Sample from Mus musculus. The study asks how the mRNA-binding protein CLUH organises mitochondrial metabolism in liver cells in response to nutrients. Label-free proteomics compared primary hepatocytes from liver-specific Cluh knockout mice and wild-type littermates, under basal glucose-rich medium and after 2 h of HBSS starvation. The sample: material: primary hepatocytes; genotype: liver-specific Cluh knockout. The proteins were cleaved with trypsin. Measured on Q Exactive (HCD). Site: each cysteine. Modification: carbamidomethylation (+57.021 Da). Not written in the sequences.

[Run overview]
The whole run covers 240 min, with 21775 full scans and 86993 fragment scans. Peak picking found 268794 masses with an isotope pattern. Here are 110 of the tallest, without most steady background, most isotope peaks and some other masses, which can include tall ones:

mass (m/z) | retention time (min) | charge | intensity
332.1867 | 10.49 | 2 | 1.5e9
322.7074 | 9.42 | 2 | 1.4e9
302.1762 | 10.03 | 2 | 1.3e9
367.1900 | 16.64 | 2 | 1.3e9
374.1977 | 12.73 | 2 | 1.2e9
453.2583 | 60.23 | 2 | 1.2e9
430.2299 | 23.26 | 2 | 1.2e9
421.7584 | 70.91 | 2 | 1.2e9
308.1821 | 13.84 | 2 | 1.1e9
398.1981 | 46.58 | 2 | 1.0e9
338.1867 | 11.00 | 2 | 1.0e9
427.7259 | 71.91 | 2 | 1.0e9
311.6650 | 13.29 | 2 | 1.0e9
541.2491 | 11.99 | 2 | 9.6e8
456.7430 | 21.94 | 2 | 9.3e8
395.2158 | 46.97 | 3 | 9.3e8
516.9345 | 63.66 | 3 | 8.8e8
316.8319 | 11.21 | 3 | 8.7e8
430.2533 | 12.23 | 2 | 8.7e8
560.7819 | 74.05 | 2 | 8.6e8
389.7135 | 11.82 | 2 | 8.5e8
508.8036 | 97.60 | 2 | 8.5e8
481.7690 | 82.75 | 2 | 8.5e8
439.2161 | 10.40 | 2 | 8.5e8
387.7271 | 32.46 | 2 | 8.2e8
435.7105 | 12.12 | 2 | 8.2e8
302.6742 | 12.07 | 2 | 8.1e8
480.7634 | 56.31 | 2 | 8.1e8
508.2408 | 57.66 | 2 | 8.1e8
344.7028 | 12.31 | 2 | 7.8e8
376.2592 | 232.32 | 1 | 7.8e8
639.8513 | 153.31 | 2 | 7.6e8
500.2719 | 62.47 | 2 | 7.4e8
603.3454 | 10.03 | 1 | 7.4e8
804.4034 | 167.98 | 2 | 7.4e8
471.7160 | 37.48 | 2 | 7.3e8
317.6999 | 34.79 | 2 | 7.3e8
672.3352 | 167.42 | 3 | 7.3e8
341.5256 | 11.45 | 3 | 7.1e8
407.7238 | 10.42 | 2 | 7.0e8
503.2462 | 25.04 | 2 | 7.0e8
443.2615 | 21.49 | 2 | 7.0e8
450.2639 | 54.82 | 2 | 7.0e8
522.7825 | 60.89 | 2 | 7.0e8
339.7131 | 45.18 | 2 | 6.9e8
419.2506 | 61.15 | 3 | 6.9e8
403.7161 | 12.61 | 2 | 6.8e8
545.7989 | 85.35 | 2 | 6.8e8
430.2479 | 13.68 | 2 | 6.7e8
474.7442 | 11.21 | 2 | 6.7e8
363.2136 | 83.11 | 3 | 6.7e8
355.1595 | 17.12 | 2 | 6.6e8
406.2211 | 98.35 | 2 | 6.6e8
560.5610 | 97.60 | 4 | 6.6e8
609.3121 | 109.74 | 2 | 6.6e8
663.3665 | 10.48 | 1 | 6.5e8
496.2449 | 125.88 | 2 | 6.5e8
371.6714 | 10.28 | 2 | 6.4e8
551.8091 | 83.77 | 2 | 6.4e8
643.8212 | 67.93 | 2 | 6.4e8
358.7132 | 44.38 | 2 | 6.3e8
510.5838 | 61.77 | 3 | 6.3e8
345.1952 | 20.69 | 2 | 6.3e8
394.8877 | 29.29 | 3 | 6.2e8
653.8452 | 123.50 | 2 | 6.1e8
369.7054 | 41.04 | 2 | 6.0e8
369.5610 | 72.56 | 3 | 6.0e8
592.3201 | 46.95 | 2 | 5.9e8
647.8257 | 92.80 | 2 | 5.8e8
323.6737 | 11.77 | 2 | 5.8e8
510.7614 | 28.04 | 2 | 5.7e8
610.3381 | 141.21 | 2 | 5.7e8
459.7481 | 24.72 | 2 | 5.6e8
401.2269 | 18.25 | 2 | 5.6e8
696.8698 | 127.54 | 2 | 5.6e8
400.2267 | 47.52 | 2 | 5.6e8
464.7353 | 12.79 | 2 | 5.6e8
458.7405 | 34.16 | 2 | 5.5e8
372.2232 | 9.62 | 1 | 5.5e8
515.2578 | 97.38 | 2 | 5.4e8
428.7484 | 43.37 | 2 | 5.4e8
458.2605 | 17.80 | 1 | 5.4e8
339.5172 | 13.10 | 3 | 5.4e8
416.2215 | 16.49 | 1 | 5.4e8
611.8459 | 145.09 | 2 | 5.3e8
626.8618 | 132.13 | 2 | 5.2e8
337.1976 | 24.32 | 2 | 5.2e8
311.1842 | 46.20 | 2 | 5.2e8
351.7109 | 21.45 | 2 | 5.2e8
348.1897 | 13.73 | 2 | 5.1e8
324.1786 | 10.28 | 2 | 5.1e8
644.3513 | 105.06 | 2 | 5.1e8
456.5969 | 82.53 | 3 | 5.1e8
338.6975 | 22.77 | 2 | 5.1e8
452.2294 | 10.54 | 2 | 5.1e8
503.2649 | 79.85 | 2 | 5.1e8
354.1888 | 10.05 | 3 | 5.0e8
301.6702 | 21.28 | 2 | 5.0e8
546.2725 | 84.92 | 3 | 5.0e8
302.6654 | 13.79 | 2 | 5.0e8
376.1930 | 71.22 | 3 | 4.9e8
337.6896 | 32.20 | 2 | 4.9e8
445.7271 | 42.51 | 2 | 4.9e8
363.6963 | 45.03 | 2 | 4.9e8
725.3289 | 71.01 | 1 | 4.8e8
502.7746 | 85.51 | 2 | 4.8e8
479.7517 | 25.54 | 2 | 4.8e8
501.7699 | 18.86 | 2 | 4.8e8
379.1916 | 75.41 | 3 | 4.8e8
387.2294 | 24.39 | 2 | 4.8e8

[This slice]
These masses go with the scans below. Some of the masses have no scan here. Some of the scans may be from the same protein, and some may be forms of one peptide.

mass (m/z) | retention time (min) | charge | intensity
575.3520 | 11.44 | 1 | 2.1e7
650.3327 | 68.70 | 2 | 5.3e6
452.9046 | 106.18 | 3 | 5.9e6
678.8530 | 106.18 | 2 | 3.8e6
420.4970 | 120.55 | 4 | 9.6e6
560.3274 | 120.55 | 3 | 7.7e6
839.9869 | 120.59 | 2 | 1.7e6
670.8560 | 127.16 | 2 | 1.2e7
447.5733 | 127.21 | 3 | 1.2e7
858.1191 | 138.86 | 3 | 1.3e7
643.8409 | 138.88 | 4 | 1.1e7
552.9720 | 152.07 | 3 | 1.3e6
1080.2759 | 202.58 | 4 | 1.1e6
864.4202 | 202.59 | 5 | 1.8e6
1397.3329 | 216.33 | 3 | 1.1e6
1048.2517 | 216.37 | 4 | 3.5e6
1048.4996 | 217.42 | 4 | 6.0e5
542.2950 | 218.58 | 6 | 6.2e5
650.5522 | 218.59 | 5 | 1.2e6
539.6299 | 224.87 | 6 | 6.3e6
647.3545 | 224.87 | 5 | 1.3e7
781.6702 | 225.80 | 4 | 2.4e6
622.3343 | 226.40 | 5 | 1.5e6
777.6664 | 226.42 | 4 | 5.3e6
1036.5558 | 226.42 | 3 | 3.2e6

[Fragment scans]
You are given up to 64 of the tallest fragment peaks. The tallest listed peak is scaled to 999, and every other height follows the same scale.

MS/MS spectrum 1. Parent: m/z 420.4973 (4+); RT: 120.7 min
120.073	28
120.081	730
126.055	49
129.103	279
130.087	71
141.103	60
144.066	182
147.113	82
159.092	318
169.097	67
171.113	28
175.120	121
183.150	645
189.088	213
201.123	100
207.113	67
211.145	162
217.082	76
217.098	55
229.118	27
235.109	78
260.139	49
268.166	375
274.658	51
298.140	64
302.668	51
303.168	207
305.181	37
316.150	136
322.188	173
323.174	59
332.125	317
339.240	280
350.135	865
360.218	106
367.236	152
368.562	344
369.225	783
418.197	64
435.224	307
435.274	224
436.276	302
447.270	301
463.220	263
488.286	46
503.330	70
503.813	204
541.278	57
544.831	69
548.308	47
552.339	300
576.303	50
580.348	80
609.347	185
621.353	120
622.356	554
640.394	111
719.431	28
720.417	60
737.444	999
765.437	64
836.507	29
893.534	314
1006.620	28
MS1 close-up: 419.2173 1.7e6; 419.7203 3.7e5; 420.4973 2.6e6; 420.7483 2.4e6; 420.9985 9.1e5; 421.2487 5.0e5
Marked peaks:
120.081,imm(F)
129.103,y1-H2O
130.087,y1-NH3
147.113,y1
171.113,int. IG
183.150,int. IP-CO
201.123,int. VT
207.113,a2
211.145,int. IP
217.098,b2-H2O
229.118,int. DL
235.109,b2
268.166,int. PIG
298.140,int. SDL-H2O
316.150,int. SDL
332.125,b3-H2O
350.135,b3
360.218,y6-H2O++
367.236,int. PIGV
368.562,y10+++
369.225,y6++
435.224,a4
447.270,y8++
463.220,b4
503.330,y4
503.813,y9++
548.308,a5
552.339,y10++
576.303,b5
640.394,y5
719.431,y6-H2O
720.417,y6-NH3
737.444,y6
836.507,y7
893.534,y8
1006.620,y9
Top hit: FSDLIPIGVPHRVTK (prob. 0.99)
From: Cytochrome P450 (Cyp2b10, G3X8Q9)

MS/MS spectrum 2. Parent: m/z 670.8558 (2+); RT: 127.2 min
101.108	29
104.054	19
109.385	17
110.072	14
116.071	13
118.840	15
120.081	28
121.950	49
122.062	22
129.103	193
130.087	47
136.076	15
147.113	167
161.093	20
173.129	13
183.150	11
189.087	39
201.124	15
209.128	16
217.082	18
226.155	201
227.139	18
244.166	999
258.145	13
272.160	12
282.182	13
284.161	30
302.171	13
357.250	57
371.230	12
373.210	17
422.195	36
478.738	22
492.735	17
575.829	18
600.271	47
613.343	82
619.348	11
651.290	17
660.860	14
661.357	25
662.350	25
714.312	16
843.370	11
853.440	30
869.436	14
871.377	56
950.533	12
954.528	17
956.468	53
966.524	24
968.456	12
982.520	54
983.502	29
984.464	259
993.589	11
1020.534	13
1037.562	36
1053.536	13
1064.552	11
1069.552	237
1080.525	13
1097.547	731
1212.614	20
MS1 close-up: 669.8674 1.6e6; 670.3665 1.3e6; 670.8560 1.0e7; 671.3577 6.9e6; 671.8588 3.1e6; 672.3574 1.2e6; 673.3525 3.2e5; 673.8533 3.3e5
Marked peaks:
101.108,imm(K)
104.054,imm(M)
120.081,imm(F)
129.103,y1-H2O
130.087,y1-NH3
136.076,imm(Y)
147.113,y1
189.087,a2
217.082,b2
226.155,y2-H2O
227.139,y2-NH3
244.166,y2
357.250,y3
492.735,b8++
613.343,y10++
651.290,b5
871.377,b7
956.468,a8
984.464,b8
993.589,y8
1069.552,a9
1080.525,b9-NH3
1097.547,b9
Top hit: DTMFRGYLLPK (prob. 0.99)
From: Cytochrome P450 (Cyp2b10, G3X8Q9)

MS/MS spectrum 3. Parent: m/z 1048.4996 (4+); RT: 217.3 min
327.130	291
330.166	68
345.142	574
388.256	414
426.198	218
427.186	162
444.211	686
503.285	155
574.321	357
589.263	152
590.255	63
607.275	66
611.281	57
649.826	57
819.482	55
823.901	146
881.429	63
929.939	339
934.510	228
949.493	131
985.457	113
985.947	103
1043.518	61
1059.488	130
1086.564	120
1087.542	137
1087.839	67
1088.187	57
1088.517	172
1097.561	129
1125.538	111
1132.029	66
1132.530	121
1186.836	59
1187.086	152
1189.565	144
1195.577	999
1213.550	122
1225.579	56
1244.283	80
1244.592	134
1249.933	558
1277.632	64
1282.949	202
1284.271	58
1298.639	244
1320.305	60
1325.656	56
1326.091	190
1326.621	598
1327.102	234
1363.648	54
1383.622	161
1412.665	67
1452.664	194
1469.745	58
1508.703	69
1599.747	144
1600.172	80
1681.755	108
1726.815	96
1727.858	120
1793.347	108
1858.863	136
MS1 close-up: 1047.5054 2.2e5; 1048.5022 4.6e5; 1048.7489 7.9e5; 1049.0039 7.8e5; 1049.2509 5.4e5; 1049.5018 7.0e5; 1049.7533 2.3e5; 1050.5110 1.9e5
Marked peaks:
327.130,b3-H2O
330.166,int. TEV
345.142,b3
388.256,y4
426.198,b4-H2O
427.186,b4-NH3
444.211,b4
503.285,y5
574.321,y6
589.263,b5-H2O
590.255,b5-NH3
607.275,b5
649.826,y12++
823.901,y15++
929.939,y17++
949.493,y9
985.457,y18-NH3++
1086.564,y10
1087.542,b10-NH3
1087.839,y29+++
1125.538,y30+++
1132.029,y20++
1132.530,y20++ isotope
1195.577,y32+++
1213.550,y21++
1249.933,y33+++
1282.949,y34+++
1298.639,y12
1326.091,y23++
1383.622,y24++
1412.665,y13
1508.703,y26++
1858.863,y17
Top hit: NTEVYPILSSALHDPQYFEQPDSFNPDHFLDAN[+0.9840]GALK (prob. 0.98)
From: Cytochrome P450 (Cyp2b10, G3X8Q9)

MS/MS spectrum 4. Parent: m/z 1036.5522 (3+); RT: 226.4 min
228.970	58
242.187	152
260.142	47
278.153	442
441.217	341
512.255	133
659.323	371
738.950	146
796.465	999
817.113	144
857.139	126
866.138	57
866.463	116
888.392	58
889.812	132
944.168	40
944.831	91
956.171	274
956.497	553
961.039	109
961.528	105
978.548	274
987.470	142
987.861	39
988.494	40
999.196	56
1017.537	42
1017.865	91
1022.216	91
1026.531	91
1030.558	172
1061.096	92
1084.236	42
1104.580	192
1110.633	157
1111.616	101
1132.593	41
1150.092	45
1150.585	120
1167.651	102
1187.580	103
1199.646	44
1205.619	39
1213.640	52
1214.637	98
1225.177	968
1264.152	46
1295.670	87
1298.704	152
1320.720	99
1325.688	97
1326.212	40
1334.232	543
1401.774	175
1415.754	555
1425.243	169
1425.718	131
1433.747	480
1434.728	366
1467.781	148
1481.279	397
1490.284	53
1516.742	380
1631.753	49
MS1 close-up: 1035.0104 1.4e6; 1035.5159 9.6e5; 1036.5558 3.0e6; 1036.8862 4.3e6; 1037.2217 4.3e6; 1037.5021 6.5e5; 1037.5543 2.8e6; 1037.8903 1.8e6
Marked peaks:
242.187,b2
260.142,y2-H2O
278.153,y2
441.217,y3
512.255,y4
659.323,y5
738.950,b12++
796.465,b13++
888.392,y7
961.039,b16++
987.470,y8
1030.558,parent-H2O+++
1061.096,b18++
1110.633,b19++
1150.092,y19++
1150.585,y19++ isotope
1167.651,b20++
1187.580,y10
1205.619,y20-H2O++
1225.177,b21++
1264.152,y21++
1298.704,b22++
1334.232,b23++
1415.754,b24++
1425.243,y24-NH3++
1433.747,y24++
1481.279,b25++
1516.742,y13
1631.753,y14
Top hit: LKPLEVELRRLEDLSESIVNDFAYMK (prob. 0.99)
From: Transmembrane emp24 domain-containing protein 10 (Tmed10, Q9D1D4)

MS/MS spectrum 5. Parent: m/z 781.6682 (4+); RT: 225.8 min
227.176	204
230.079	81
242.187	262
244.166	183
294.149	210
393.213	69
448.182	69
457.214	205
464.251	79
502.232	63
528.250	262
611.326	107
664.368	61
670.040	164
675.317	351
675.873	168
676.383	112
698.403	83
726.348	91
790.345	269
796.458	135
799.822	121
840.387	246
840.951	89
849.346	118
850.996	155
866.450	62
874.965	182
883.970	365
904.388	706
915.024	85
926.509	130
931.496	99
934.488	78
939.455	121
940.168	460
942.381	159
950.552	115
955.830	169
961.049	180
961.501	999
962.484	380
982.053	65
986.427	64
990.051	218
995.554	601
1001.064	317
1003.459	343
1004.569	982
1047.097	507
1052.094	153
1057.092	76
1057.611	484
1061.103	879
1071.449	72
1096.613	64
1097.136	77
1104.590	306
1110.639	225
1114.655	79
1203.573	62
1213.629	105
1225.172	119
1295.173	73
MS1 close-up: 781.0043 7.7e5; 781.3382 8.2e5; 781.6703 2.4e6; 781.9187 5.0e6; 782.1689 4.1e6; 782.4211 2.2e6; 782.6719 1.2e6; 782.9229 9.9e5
Against scan 4, the neutral mass is about 16.01 Da heavier. Shared peaks include scan 4's b2, b13++, b16++, b18++, b19++ and b21++. Shifted by that mass: that scan's y5 to 675.317, y7 to 904.388, y8 to 1003.459, y10 to 1203.573.
Marked peaks:
230.079,int. ND
242.187,b2
294.149,y2
393.213,y3-CH4SO
448.182,int. NDFA
457.214,y3
464.251,y4-CH4SO
502.232,y8++
528.250,y4
670.040,b17+++
675.317,y5
726.348,y6-CH4SO
790.345,y6
796.458,b13++
840.387,y7-CH4SO
904.388,y7
939.455,y8-CH4SO
961.049,b16++
961.501,y24+++
986.427,y8-NH3
995.554,b17-H2O++
1003.459,y8
1004.569,b17++
1052.094,b18-H2O++
1061.103,b18++
1110.639,b19++
1203.573,y10
1225.172,b21++
Top hit: LKPLEVELRRLEDLSESIVNDFAYM[+15.9949]K (prob. 0.90)
From: Transmembrane emp24 domain-containing protein 10 (Tmed10, Q9D1D4)

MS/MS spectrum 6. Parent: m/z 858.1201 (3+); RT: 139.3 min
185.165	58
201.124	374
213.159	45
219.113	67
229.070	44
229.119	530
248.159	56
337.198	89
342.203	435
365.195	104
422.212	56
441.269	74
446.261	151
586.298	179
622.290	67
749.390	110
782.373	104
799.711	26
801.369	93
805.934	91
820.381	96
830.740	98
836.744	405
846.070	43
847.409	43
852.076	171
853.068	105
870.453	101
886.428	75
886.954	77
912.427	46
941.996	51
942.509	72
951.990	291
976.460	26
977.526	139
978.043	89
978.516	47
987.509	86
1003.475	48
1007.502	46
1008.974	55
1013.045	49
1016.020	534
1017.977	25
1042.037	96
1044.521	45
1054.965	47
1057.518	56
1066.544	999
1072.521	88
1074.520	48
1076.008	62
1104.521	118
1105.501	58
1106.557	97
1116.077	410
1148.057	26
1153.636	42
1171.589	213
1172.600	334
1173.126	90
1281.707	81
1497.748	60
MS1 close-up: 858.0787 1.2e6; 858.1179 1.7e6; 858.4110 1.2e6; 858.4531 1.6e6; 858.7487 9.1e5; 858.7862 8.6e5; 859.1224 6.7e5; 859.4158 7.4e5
Marked peaks:
185.165,int. LV-CO
201.124,a2
213.159,int. LV
229.119,b2
342.203,b3
441.269,b4
749.390,y15++
805.934,y16++
870.453,y17++
951.990,y18++
987.509,y19++
1007.502,y20-NH3++
1016.020,y20++
1066.544,y21++
1116.077,y22++
1153.636,y12
1281.707,y13
Top hit: DLLVTGAYEITDQSGGAGGLRTHLK (prob. 0.90)
From: Transmembrane emp24 domain-containing protein 10 (Tmed10, Q9D1D4)

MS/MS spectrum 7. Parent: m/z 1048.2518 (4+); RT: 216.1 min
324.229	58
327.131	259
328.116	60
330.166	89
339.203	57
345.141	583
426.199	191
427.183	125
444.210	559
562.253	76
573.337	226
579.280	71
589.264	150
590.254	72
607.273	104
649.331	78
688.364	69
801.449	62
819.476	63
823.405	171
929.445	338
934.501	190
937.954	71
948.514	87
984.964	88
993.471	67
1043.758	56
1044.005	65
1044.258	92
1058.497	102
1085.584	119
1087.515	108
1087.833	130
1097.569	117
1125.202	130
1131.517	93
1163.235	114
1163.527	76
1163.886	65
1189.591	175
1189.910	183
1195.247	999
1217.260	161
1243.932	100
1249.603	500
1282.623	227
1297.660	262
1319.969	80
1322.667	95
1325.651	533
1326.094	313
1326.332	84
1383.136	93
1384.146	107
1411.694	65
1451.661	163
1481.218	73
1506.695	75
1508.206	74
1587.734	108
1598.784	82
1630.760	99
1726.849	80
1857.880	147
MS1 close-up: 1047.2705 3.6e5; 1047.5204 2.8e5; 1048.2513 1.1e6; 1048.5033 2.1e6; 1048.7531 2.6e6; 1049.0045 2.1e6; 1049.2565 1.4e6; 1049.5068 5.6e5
Against scan 3, the neutral mass is about 0.99 Da lighter. Recurring here: that scan's b3, b4 and b5. Moved by the same mass, divided by the ion's charge: scan 3's y6 to 573.337, y9 to 948.514, y10 to 1085.584, y12 to 1297.660, y12++ to 649.331.
Marked peaks:
324.229,int. PIL
327.131,b3-H2O
328.116,b3-NH3
330.166,int. TEV
345.141,b3
426.199,b4-H2O
427.183,b4-NH3
444.210,b4
573.337,y6
579.280,a5
589.264,b5-H2O
590.254,b5-NH3
607.273,b5
649.331,y12++
688.364,y7
801.449,y8
823.405,y15++
929.445,y17++
948.514,y9
984.964,y18-NH3++
993.471,y18++
1043.758,parent-H2O++++
1044.005,parent-NH3++++
1044.258,parent-NH3++++ isotope
1058.497,y28+++
1085.584,y10
1087.515,y29+++
1125.202,y30+++
1195.247,y32+++
1249.603,y33+++
1282.623,y34+++
1297.660,y12
1325.651,y35+++
1383.136,y24++
1411.694,y13
1451.661,y25++
1508.206,y26++
1630.760,y29++
1857.880,y17
Top hit: NTEVYPILSSALHDPQYFEQPDSFNPDHFLDANGALK (prob. 0.99)
From: Cytochrome P450 (Cyp2b10, G3X8Q9)

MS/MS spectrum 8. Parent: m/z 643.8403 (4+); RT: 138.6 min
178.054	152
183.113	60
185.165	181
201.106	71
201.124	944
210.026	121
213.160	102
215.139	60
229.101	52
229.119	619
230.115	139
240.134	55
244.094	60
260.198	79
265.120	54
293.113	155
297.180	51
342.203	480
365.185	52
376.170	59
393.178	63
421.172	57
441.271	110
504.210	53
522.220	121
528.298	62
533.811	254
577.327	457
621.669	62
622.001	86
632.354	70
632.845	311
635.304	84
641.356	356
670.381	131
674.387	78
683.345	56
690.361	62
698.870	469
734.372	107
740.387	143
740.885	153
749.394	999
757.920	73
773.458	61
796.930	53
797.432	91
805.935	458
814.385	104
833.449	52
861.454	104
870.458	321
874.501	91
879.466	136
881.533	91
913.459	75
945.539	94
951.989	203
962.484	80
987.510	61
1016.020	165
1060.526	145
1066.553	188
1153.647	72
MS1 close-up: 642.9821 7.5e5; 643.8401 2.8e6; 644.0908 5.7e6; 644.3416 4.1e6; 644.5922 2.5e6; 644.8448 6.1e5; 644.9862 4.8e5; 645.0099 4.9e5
The same neutral mass as scan 6, at another charge. Recurring here: that scan's b4, y12, y15++, y16++, y17++, y18++, y19++ and y20++.
Marked peaks:
185.165,int. LV-CO
201.124,a2
213.160,int. LV
215.139,int. IT
229.119,b2
230.115,int. TGA
244.094,int. DQ
260.198,y2
265.120,int. YE-CO
293.113,int. YE
342.203,b3
393.178,int. TGAY
421.172,int. GAYE
441.271,b4
533.811,y11++
577.327,y12++
632.354,y13-H2O++
632.845,y13-NH3++
641.356,y13++
670.381,b7
690.361,y14-NH3++
698.870,y14++
740.387,y15-H2O++
740.885,y15-NH3++
749.394,y15++
796.930,y16-H2O++
797.432,y16-H2O++ isotope
805.935,y16++
833.449,b8
861.454,y17-H2O++
870.458,y17++
881.533,y8
951.989,y18++
962.484,b9
987.510,y19++
1016.020,y20++
1153.647,y12
Top hit: DLLVTGAYEITDQSGGAGGLRTHLK (prob. 0.99)
From: Transmembrane emp24 domain-containing protein 10 (Tmed10, Q9D1D4)

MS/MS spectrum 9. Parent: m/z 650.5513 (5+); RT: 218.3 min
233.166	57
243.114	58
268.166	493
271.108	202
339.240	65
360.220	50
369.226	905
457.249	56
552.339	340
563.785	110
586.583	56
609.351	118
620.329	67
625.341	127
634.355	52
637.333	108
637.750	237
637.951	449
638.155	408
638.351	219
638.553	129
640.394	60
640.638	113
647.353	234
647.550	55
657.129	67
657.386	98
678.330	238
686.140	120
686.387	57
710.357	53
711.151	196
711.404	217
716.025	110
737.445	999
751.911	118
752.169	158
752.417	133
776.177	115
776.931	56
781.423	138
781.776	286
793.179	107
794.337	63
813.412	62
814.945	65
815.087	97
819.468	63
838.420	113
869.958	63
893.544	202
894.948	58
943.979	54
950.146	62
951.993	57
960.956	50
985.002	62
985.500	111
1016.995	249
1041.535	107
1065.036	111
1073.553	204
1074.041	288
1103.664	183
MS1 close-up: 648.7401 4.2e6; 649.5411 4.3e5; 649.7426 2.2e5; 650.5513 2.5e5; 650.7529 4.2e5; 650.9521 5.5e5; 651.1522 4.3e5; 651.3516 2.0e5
Compared with scan 1, this peptide measures about 1569.76 Da heavier. Shared peaks include scan 1's y5, y6, y6++, y8 and y10++.
Marked peaks:
268.166,int. PIG
360.220,y6-H2O++
369.226,y6++
552.339,y10++
637.750,parent-CH4SO^5
637.951,parent-CH4SO^5 isotope
638.155,parent-CH4SO^5 2nd isotope
638.351,parent-CH4SO^5 3rd isotope
640.394,y5
640.638,b16+++
678.330,b17+++
716.025,b18+++
737.445,y6
794.337,b7
819.468,y7-NH3
893.544,y8
1016.995,b17++
1065.036,b18-NH3++
1073.553,b18++
1103.664,y10
Top hit: M[+15.9949]PYTDAVIHEIQRFSDLIPIGVPHRVTK (prob. 0.90)
From: Cytochrome P450 (Cyp2b10, G3X8Q9)

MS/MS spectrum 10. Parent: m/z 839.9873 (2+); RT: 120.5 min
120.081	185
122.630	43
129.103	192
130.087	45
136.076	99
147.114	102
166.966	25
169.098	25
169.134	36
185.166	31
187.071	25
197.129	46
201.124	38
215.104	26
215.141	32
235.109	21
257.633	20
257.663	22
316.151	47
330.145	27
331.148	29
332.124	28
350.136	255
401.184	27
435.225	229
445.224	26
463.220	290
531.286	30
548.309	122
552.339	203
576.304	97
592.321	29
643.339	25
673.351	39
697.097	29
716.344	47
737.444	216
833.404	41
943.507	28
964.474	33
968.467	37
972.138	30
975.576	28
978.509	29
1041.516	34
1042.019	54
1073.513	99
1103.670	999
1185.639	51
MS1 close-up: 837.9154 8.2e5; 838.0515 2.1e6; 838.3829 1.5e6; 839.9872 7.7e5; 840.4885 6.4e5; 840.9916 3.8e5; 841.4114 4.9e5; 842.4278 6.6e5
The same neutral mass as scan 1, at another charge and at about the same time. The peaks in common include scan 1's b2, b3, b4, b5, y1, y6 and y10++.
Marked peaks:
120.081,imm(F)
129.103,y1-H2O
130.087,y1-NH3
147.114,y1
169.134,int. VP-CO
197.129,int. VP
201.124,int. VT
235.109,b2
316.151,int. SDL
332.124,b3-H2O
350.136,b3
435.225,a4
463.220,b4
548.309,a5
552.339,y10++
576.304,b5
737.444,y6
1103.670,y10
Top hit: FSDLIPIGVPHRVTK (prob. 0.99)
From: Cytochrome P450 (Cyp2b10, G3X8Q9)

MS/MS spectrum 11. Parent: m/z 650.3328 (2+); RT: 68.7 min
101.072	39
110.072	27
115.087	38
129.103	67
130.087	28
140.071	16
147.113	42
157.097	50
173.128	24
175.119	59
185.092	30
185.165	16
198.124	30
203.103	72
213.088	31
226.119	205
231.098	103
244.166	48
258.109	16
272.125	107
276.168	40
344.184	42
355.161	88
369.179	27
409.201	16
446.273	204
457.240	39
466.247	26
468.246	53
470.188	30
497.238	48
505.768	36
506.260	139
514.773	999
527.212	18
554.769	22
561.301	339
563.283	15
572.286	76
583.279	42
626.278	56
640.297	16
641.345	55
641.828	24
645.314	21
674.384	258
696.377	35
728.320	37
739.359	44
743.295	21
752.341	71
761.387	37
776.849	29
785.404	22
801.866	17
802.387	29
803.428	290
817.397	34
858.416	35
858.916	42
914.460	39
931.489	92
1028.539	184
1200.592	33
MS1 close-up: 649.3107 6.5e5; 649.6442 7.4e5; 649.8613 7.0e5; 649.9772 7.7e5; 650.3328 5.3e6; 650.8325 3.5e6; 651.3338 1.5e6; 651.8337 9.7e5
Marked peaks: none
Top hit: no reliable match

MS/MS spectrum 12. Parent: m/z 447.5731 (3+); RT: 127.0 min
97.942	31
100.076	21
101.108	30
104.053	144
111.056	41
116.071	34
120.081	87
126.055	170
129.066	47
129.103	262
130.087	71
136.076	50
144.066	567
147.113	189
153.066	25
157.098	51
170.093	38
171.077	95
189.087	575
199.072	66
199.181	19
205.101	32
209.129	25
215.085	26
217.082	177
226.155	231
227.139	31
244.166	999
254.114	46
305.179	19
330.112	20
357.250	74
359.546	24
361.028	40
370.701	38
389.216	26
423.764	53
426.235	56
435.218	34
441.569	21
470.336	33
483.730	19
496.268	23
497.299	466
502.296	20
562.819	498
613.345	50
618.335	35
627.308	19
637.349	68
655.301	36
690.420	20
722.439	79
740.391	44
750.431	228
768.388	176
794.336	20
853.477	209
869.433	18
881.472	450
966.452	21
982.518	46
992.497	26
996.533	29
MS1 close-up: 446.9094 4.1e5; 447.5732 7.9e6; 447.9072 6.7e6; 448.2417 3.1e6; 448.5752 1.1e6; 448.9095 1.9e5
Same neutral mass as scan 2, at another charge and at about the same time. Recurring here: that scan's b2, y1, y2, y3 and y10++.
Marked peaks:
101.108,imm(K)
104.053,imm(M)
120.081,imm(F)
129.103,y1-H2O
130.087,y1-NH3
136.076,imm(Y)
147.113,y1
189.087,a2
199.072,b2-H2O
217.082,b2
226.155,y2-H2O
227.139,y2-NH3
244.166,y2
330.112,b3-H2O
357.250,y3
423.764,y7++
435.218,int. MFR
441.569,parent-H2O+++
470.336,y4
483.730,b8-H2O++
497.299,y8++
562.819,y9++
613.345,y10++
690.420,y6
966.452,b8-H2O
Top hit: DTMFRGYLLPK (prob. 0.99)
From: Cytochrome P450 (Cyp2b10, G3X8Q9)

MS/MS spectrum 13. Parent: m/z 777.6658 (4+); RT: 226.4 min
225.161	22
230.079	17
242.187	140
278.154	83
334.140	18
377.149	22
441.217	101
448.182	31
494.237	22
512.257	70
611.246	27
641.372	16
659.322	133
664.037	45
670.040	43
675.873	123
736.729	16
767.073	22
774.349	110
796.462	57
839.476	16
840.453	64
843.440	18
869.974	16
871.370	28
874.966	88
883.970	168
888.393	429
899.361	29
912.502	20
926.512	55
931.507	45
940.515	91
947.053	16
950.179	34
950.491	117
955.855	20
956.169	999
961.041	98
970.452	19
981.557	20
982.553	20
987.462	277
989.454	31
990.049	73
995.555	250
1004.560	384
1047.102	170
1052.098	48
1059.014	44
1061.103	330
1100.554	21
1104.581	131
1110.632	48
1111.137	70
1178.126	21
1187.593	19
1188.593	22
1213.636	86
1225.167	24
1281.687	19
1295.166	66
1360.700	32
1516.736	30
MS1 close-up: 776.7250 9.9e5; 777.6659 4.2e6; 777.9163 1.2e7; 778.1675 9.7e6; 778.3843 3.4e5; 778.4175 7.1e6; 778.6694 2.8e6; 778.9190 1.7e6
Same neutral mass as scan 4, at another charge and at about the same time. Shared peaks include scan 4's y2, y3, y4, y5, y7, y8, y10 and y13.
Marked peaks:
225.161,b2-NH3
230.079,int. ND
242.187,b2
278.154,y2
334.140,int. DFA
441.217,y3
448.182,int. NDFA
494.237,y8++
512.257,y4
659.322,y5
670.040,b17+++
767.073,y19+++
774.349,y6
796.462,b13++
871.370,y7-NH3
888.393,y7
956.169,y24+++
961.041,b16++
987.462,y8
995.555,b17-H2O++
1004.560,b17++
1052.098,b18-H2O++
1061.103,b18++
1100.554,y9
1110.632,b19++
1111.137,b19++ isotope
1187.593,y10
1188.593,y10 isotope
1225.167,b21++
1516.736,y13
Top hit: LKPLEVELRRLEDLSESIVNDFAYMK (prob. 0.90)
From: Transmembrane emp24 domain-containing protein 10 (Tmed10, Q9D1D4)

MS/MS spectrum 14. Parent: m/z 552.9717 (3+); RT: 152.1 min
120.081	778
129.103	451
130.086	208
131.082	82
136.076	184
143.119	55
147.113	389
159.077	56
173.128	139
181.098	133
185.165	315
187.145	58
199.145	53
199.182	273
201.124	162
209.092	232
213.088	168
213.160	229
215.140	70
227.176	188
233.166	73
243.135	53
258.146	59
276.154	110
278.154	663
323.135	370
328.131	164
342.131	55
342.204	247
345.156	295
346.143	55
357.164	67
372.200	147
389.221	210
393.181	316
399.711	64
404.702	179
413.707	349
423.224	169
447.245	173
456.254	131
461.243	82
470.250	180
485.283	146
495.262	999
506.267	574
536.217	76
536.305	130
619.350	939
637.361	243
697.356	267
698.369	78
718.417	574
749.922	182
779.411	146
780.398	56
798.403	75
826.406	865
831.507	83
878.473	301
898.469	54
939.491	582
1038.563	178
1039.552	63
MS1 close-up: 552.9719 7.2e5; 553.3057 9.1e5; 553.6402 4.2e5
Marked peaks:
129.103,y1-H2O
130.086,y1-NH3
131.082,a2
147.113,y1
159.077,b2
185.165,int. LV-CO
199.182,int. IL-CO
213.088,int. PD
213.160,int. LV
215.140,int. Q[+0.9840]L-CO
227.176,int. IL
243.135,int. Q[+0.9840]L
278.154,y2
342.131,int. PDQ[+0.9840]
342.204,int. Q[+0.9840]LV
372.200,b4
393.181,y3
404.702,b8-H2O++
413.707,b8++
461.243,b9-H2O++
470.250,b9++
485.283,b5
506.267,y4
619.350,y5
718.417,y6
749.922,y13++
826.406,b8
831.507,y7
939.491,b9
1038.563,b10
Top hit: GTGRIPDQ[+0.9840]LVILDMK (prob. 0.99)
From: Transmembrane emp24 domain-containing protein 10 (Tmed10, Q9D1D4)

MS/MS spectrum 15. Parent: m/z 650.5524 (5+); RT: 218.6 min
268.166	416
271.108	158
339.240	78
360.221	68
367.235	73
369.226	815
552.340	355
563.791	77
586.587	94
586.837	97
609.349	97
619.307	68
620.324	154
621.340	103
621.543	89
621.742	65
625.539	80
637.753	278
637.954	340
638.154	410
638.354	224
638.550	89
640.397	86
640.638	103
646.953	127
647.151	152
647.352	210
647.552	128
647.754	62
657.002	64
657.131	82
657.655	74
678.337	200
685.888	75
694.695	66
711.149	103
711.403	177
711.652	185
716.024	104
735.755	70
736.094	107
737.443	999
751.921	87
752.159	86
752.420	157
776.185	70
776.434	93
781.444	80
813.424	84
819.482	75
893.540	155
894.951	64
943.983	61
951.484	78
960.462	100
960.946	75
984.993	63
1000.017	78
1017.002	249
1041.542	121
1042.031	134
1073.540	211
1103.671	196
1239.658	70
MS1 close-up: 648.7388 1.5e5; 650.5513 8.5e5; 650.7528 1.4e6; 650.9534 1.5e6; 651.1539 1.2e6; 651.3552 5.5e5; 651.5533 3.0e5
Same precursor as scan 9 and at about the same time. Recurring here: that scan's b18++, b18+++, y5, y6, y6++, y8, y10 and y10++.
Marked peaks:
268.166,int. PIG
360.221,y6-H2O++
367.235,int. PIGV
369.226,y6++
552.340,y10++
637.753,parent-CH4SO^5
637.954,parent-CH4SO^5 isotope
638.154,parent-CH4SO^5 2nd isotope
638.354,parent-CH4SO^5 3rd isotope
640.397,y5
640.638,b16+++
646.953,parent-H2O^5
647.151,parent-NH3^5
647.352,parent-NH3^5 isotope
647.552,parent-NH3^5 2nd isotope
647.754,parent-NH3^5 3rd isotope
678.337,b17+++
716.024,b18+++
735.755,y19+++
736.094,y19+++ isotope
737.443,y6
781.444,y20+++
819.482,y7-NH3
893.540,y8
960.462,b16++
1017.002,b17++
1073.540,b18++
1103.671,y10
Top hit: M[+15.9949]PYTDAVIHEIQRFSDLIPIGVPHRVTK (prob. 0.90)
From: Cytochrome P450 (Cyp2b10, G3X8Q9)

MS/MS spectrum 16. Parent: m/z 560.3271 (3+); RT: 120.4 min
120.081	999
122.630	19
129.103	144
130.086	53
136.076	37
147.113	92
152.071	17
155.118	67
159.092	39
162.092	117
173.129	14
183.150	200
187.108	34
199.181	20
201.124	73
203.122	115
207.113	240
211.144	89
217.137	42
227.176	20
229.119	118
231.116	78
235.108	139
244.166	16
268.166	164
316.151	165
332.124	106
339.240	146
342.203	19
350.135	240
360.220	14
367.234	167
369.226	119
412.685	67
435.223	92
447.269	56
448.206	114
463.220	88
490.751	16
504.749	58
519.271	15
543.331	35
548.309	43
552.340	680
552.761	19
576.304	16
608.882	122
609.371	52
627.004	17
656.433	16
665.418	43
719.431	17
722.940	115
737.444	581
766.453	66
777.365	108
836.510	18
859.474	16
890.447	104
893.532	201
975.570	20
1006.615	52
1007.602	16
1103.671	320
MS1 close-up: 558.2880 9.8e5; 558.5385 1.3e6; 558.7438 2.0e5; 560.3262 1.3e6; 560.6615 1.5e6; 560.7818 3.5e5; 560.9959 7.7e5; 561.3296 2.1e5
The same neutral mass as scan 10, in a different charge state and at about the same time. The peaks in common include scan 10's b2, b3, b4, b5, y1, y6, y10 and y10++.
Marked peaks:
120.081,imm(F)
129.103,y1-H2O
130.086,y1-NH3
147.113,y1
173.129,int. VT-CO
183.150,int. IP-CO
199.181,int. LI-CO
201.124,int. VT
207.113,a2
211.144,int. IP
227.176,int. LI
229.119,int. DL
235.108,b2
268.166,int. PIG
316.151,int. SDL
332.124,b3-H2O
342.203,int. DLI
350.135,b3
360.220,y6-H2O++
367.234,int. PIGV
369.226,y6++
435.223,a4
447.269,y8++
463.220,b4
543.331,y10-H2O++
548.309,a5
552.340,y10++
576.304,b5
608.882,y11++
665.418,y12++
719.431,y6-H2O
722.940,y13++
737.444,y6
766.453,y14++
836.510,y7
893.532,y8
1006.615,y9
1103.671,y10
Top hit: FSDLIPIGVPHRVTK (prob. 0.99)
From: Cytochrome P450 (Cyp2b10, G3X8Q9)

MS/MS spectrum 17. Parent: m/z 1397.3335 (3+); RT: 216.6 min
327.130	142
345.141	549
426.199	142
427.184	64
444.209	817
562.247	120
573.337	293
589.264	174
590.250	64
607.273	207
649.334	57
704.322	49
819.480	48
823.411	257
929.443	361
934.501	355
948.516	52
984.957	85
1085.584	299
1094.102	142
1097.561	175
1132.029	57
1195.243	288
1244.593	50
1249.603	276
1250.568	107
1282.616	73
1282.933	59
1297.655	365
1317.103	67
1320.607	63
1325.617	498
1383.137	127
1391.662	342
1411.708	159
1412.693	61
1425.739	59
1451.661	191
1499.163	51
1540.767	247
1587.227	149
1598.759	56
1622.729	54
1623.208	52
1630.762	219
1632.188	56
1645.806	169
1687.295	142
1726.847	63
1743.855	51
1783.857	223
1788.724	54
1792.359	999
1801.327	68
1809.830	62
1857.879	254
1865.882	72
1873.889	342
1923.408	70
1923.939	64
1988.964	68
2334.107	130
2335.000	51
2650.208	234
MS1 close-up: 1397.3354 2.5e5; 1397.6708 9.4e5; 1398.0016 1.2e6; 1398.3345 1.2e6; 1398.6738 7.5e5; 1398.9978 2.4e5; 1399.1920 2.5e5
The same neutral mass as scan 7, at another charge and at about the same time. Recurring here: that scan's y13, y15++, y17, y17++, y24++, y25++, y29++ and y34+++.
Marked peaks:
327.130,b3-H2O
345.141,b3
426.199,b4-H2O
427.184,b4-NH3
444.209,b4
573.337,y6
589.264,b5-H2O
590.250,b5-NH3
607.273,b5
649.334,y12++
704.322,b6
823.411,y15++
929.443,y17++
948.516,y9
984.957,y18-NH3++
1085.584,y10
1282.616,y34+++
1297.655,y12
1317.103,y23-NH3++
1325.617,y23++
1383.137,y24++
1391.662,parent-NH3+++
1411.708,y13
1425.739,b13
1451.661,y25++
1540.767,b14
1587.227,y28++
1630.762,y29++
1645.806,y15
1687.295,y30++
1743.855,y31++
1783.857,y32-NH3++
1792.359,y32++
1857.879,y17
1873.889,y33++
1923.408,y34++
2650.208,y23
Top hit: NTEVYPILSSALHDPQYFEQPDSFNPDHFLDANGALK (prob. 0.90)
From: Cytochrome P450 (Cyp2b10, G3X8Q9)

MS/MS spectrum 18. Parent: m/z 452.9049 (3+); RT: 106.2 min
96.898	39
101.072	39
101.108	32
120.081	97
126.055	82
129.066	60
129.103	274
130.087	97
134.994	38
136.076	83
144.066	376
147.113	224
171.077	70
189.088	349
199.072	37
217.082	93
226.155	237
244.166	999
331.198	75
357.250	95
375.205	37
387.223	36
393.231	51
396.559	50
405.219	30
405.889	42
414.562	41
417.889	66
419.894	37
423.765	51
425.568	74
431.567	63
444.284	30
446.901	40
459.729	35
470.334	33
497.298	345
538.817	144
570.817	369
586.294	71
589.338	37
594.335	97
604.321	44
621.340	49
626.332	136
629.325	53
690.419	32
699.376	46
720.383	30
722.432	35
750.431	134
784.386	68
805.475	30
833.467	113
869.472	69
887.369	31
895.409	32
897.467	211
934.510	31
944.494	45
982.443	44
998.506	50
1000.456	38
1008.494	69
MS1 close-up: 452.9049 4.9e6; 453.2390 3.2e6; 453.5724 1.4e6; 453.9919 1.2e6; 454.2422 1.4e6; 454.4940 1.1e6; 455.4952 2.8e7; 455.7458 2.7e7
Against scan 12, this peptide measures about 16.00 Da heavier. Shared peaks include that scan's b2, y1, y2, y3, y4, y6, y7++ and y8++. Shifted by that mass, divided by the ion's charge: that scan's y9++ to 570.817, y10++ to 621.340.
Marked peaks:
101.108,imm(K)
120.081,imm(F)
129.103,y1-H2O
130.087,y1-NH3
136.076,imm(Y)
147.113,y1
189.088,a2
199.072,b2-H2O
217.082,b2
226.155,y2-H2O
244.166,y2
357.250,y3
414.562,y10+++
423.765,y7++
446.901,parent-H2O+++
470.334,y4
497.298,y8++
538.817,y9-CH4SO++
570.817,y9++
589.338,y10-CH4SO++
621.340,y10++
690.419,y6
887.369,b7
982.443,b8-H2O
1000.456,b8
Top hit: DTM[+15.9949]FRGYLLPK (prob. 0.99)
From: Cytochrome P450 (Cyp2b10, G3X8Q9)

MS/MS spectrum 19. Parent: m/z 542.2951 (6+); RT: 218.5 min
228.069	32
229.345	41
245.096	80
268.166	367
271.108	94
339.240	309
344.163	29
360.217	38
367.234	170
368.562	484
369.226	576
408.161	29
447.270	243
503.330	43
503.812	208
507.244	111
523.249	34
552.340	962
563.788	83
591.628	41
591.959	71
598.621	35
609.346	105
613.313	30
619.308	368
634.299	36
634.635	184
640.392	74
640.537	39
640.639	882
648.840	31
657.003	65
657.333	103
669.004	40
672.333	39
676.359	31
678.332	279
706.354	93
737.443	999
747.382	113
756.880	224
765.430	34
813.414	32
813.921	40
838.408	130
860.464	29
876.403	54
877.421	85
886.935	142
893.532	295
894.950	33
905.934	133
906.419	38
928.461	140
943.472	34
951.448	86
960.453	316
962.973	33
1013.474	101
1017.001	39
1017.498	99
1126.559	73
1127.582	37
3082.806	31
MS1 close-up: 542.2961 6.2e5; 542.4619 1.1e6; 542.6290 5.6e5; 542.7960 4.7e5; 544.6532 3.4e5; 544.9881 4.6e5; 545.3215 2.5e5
Same neutral mass as scan 15, at another charge and at about the same time. Recurring here: that scan's b16+++, b17++, b17+++, y5, y6, y6++, y8 and y10++.
Marked peaks:
245.096,b2
268.166,int. PIG
344.163,b3-CH4SO
360.217,y6-H2O++
367.234,int. PIGV
368.562,y10+++
369.226,y6++
408.161,b3
447.270,y8++
503.330,y4
503.812,y9++
552.340,y10++
640.392,y5
640.639,b16+++
678.332,b17+++
737.443,y6
893.532,y8
951.448,b16-H2O++
960.453,b16++
1017.001,b17++
Top hit: M[+15.9949]PYTDAVIHEIQRFSDLIPIGVPHRVTK (prob. 0.90)
From: Cytochrome P450 (Cyp2b10, G3X8Q9)

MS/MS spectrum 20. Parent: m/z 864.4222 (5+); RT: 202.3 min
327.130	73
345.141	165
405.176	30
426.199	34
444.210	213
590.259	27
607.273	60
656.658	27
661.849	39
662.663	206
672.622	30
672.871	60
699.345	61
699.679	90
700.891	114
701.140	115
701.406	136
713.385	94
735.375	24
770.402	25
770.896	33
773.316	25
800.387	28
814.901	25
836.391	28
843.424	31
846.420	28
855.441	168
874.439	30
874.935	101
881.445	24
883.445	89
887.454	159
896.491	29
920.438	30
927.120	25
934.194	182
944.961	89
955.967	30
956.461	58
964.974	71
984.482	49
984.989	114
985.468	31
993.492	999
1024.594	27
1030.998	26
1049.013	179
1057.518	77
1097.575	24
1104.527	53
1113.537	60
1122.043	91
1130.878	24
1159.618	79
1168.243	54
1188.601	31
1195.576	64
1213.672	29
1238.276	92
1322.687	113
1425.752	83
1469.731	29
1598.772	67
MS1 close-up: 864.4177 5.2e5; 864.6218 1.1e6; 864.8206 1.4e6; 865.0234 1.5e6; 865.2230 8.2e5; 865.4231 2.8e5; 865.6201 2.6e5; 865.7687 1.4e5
Compared with scan 17, this peptide measures about 128.10 Da heavier. The peaks in common include scan 17's b3, b4, b5 and b13. Moved by the same mass, divided by the ion's charge: scan 17's y10 to 1213.672 (y11 here), y15++ to 887.454 (y16++ here), y17++ to 993.492 (y18++ here).
Marked peaks:
327.130,b3-H2O
345.141,b3
405.176,int. FEQ
426.199,b4-H2O
444.210,b4
607.273,b5
662.663,y18+++
770.402,y14++
800.387,b7-NH3
874.439,b16-H2O++
874.935,b16-NH3++
883.445,b16++
887.454,y16++
944.961,y17++
955.967,b17-H2O++
956.461,b17-NH3++
964.974,b17++
984.482,y18-H2O++
993.492,y18++
1049.013,y19-NH3++
1057.518,y19++
1113.537,y20-NH3++
1122.043,y20++
1195.576,y21++
1213.672,y11
1425.752,b13
1598.772,y28-H2O++
Top hit: NTEVYPILSSALHDPQYFEQPDSFNPDHFLDANGALKK (prob. 0.90)
From: Cytochrome P450 (Cyp2b10, G3X8Q9)

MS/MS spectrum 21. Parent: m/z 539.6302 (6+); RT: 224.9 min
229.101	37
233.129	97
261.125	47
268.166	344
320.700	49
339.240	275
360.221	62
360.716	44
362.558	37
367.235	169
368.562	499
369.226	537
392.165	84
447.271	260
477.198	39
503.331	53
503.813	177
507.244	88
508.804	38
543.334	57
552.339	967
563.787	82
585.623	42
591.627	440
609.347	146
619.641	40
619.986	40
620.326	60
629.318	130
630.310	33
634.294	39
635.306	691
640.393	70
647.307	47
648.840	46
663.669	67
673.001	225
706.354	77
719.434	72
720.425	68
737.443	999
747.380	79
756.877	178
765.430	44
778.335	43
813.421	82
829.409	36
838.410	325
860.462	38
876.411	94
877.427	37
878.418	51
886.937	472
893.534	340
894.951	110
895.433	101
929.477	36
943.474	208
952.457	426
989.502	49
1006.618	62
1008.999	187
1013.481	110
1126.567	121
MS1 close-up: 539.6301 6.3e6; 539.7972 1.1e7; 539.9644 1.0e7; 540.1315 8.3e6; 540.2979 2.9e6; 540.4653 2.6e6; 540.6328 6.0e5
Relative to scan 9, this peptide measures about 15.98 Da lighter. Shared peaks include that scan's y5, y6, y6++, y8 and y10++. Shifted by that mass, divided by the ion's charge: that scan's b16+++ to 635.306, b17++ to 1008.999, b17+++ to 673.001.
Marked peaks:
229.101,b2
233.129,int. PY-CO
261.125,int. PY
268.166,int. PIG
320.700,y5++
360.221,y6-H2O++
360.716,y6-NH3++
367.235,int. PIGV
368.562,y10+++
369.226,y6++
392.165,b3
447.271,y8++
477.198,int. PYTD
503.331,y4
503.813,y9++
543.334,y10-H2O++
552.339,y10++
635.306,b16+++
640.393,y5
647.307,int. PYTDAV
673.001,b17+++
719.434,y6-H2O
737.443,y6
893.534,y8
894.951,b15++
952.457,b16++
1006.618,y9
1008.999,b17++
Top hit: MPYTDAVIHEIQRFSDLIPIGVPHRVTK (prob. 0.90)
From: Cytochrome P450 (Cyp2b10, G3X8Q9)

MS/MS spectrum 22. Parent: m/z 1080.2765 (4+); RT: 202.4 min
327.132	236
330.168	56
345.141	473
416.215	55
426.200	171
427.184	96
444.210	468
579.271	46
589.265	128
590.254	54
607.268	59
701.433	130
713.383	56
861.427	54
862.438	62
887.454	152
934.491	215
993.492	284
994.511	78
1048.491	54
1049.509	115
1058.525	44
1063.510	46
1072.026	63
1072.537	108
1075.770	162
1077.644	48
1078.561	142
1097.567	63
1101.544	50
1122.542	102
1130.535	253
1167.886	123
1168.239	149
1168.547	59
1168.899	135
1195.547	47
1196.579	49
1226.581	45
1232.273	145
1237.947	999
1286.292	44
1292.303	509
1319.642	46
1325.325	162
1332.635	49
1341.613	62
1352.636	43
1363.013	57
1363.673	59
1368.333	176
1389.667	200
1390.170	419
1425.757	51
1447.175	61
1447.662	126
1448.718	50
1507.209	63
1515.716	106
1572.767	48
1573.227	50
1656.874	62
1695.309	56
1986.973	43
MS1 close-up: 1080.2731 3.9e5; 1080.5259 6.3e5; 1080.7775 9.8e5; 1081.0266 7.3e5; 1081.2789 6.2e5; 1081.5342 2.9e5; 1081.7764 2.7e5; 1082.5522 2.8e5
Same neutral mass as scan 20, at another charge and at about the same time. Shared peaks include that scan's b3, b4, b5, b13, y16++ and y18++.
Marked peaks:
327.132,b3-H2O
330.168,int. TEV
345.141,b3
416.215,a4
426.200,b4-H2O
427.184,b4-NH3
444.210,b4
589.265,b5-H2O
590.254,b5-NH3
607.268,b5
701.433,y7
713.383,b13++
887.454,y16++
993.492,y18++
1048.491,y27+++
1075.770,parent-H2O++++
1130.535,b29+++
1167.886,y31+++
1237.947,y33+++
1292.303,y34+++
1325.325,y35+++
1332.635,y23-NH3++
1368.333,y36+++
1389.667,y24++
1390.170,b24++
1425.757,b13
1447.175,b25++
1507.209,y26-NH3++
1515.716,y26++
Top hit: NTEVYPILSSALHDPQYFEQPDSFNPDHFLDANGALKK (prob. 0.90)
From: Cytochrome P450 (Cyp2b10, G3X8Q9)

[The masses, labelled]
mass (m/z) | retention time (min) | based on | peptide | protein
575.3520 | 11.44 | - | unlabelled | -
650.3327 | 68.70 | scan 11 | unlabelled | -
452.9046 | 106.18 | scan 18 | DTM[+15.9949]FRGYLLPK | Cyp2b10
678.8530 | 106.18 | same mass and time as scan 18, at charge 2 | DTM[+15.9949]FRGYLLPK | Cyp2b10
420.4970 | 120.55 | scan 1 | FSDLIPIGVPHRVTK | Cyp2b10
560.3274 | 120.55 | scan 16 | FSDLIPIGVPHRVTK | Cyp2b10
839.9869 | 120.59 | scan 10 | FSDLIPIGVPHRVTK | Cyp2b10
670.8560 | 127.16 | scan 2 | DTMFRGYLLPK | Cyp2b10
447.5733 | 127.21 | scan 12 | DTMFRGYLLPK | Cyp2b10
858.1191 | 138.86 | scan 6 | DLLVTGAYEITDQSGGAGGLRTHLK | Tmed10
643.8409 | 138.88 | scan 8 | DLLVTGAYEITDQSGGAGGLRTHLK | Tmed10
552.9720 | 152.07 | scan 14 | GTGRIPDQ[+0.9840]LVILDMK | Tmed10
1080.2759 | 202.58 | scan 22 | NTEVYPILSSALHDPQYFEQPDSFNPDHFLDANGALKK | Cyp2b10
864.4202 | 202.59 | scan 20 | NTEVYPILSSALHDPQYFEQPDSFNPDHFLDANGALKK | Cyp2b10
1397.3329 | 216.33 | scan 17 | NTEVYPILSSALHDPQYFEQPDSFNPDHFLDANGALK | Cyp2b10
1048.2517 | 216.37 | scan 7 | NTEVYPILSSALHDPQYFEQPDSFNPDHFLDANGALK | Cyp2b10
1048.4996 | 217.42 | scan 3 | NTEVYPILSSALHDPQYFEQPDSFNPDHFLDAN[+0.9840]GALK | Cyp2b10
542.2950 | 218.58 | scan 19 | M[+15.9949]PYTDAVIHEIQRFSDLIPIGVPHRVTK | Cyp2b10
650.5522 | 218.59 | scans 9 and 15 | M[+15.9949]PYTDAVIHEIQRFSDLIPIGVPHRVTK | Cyp2b10
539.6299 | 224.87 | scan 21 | MPYTDAVIHEIQRFSDLIPIGVPHRVTK | Cyp2b10
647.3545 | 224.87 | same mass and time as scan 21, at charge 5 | MPYTDAVIHEIQRFSDLIPIGVPHRVTK | Cyp2b10
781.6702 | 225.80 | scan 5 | LKPLEVELRRLEDLSESIVNDFAYM[+15.9949]K | Tmed10
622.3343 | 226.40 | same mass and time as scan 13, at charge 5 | LKPLEVELRRLEDLSESIVNDFAYMK | Tmed10
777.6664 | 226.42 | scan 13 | LKPLEVELRRLEDLSESIVNDFAYMK | Tmed10
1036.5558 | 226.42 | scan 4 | LKPLEVELRRLEDLSESIVNDFAYMK | Tmed10

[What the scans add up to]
- Scans 1, 2, 3, 7, 9, 10, 12, 15, 16, 17, 18, 19, 20, 21 and 22: 5 peptides of Cytochrome P450 (Cyp2b10, G3X8Q9). These scans cover residues 346-422 of its 500 residues.
- Scans 4, 5, 6, 8, 13 and 14: 3 peptides of Transmembrane emp24 domain-containing protein 10 (Tmed10, Q9D1D4). These scans cover residues 51-75, 113-127 and 144-169 of its 219 residues.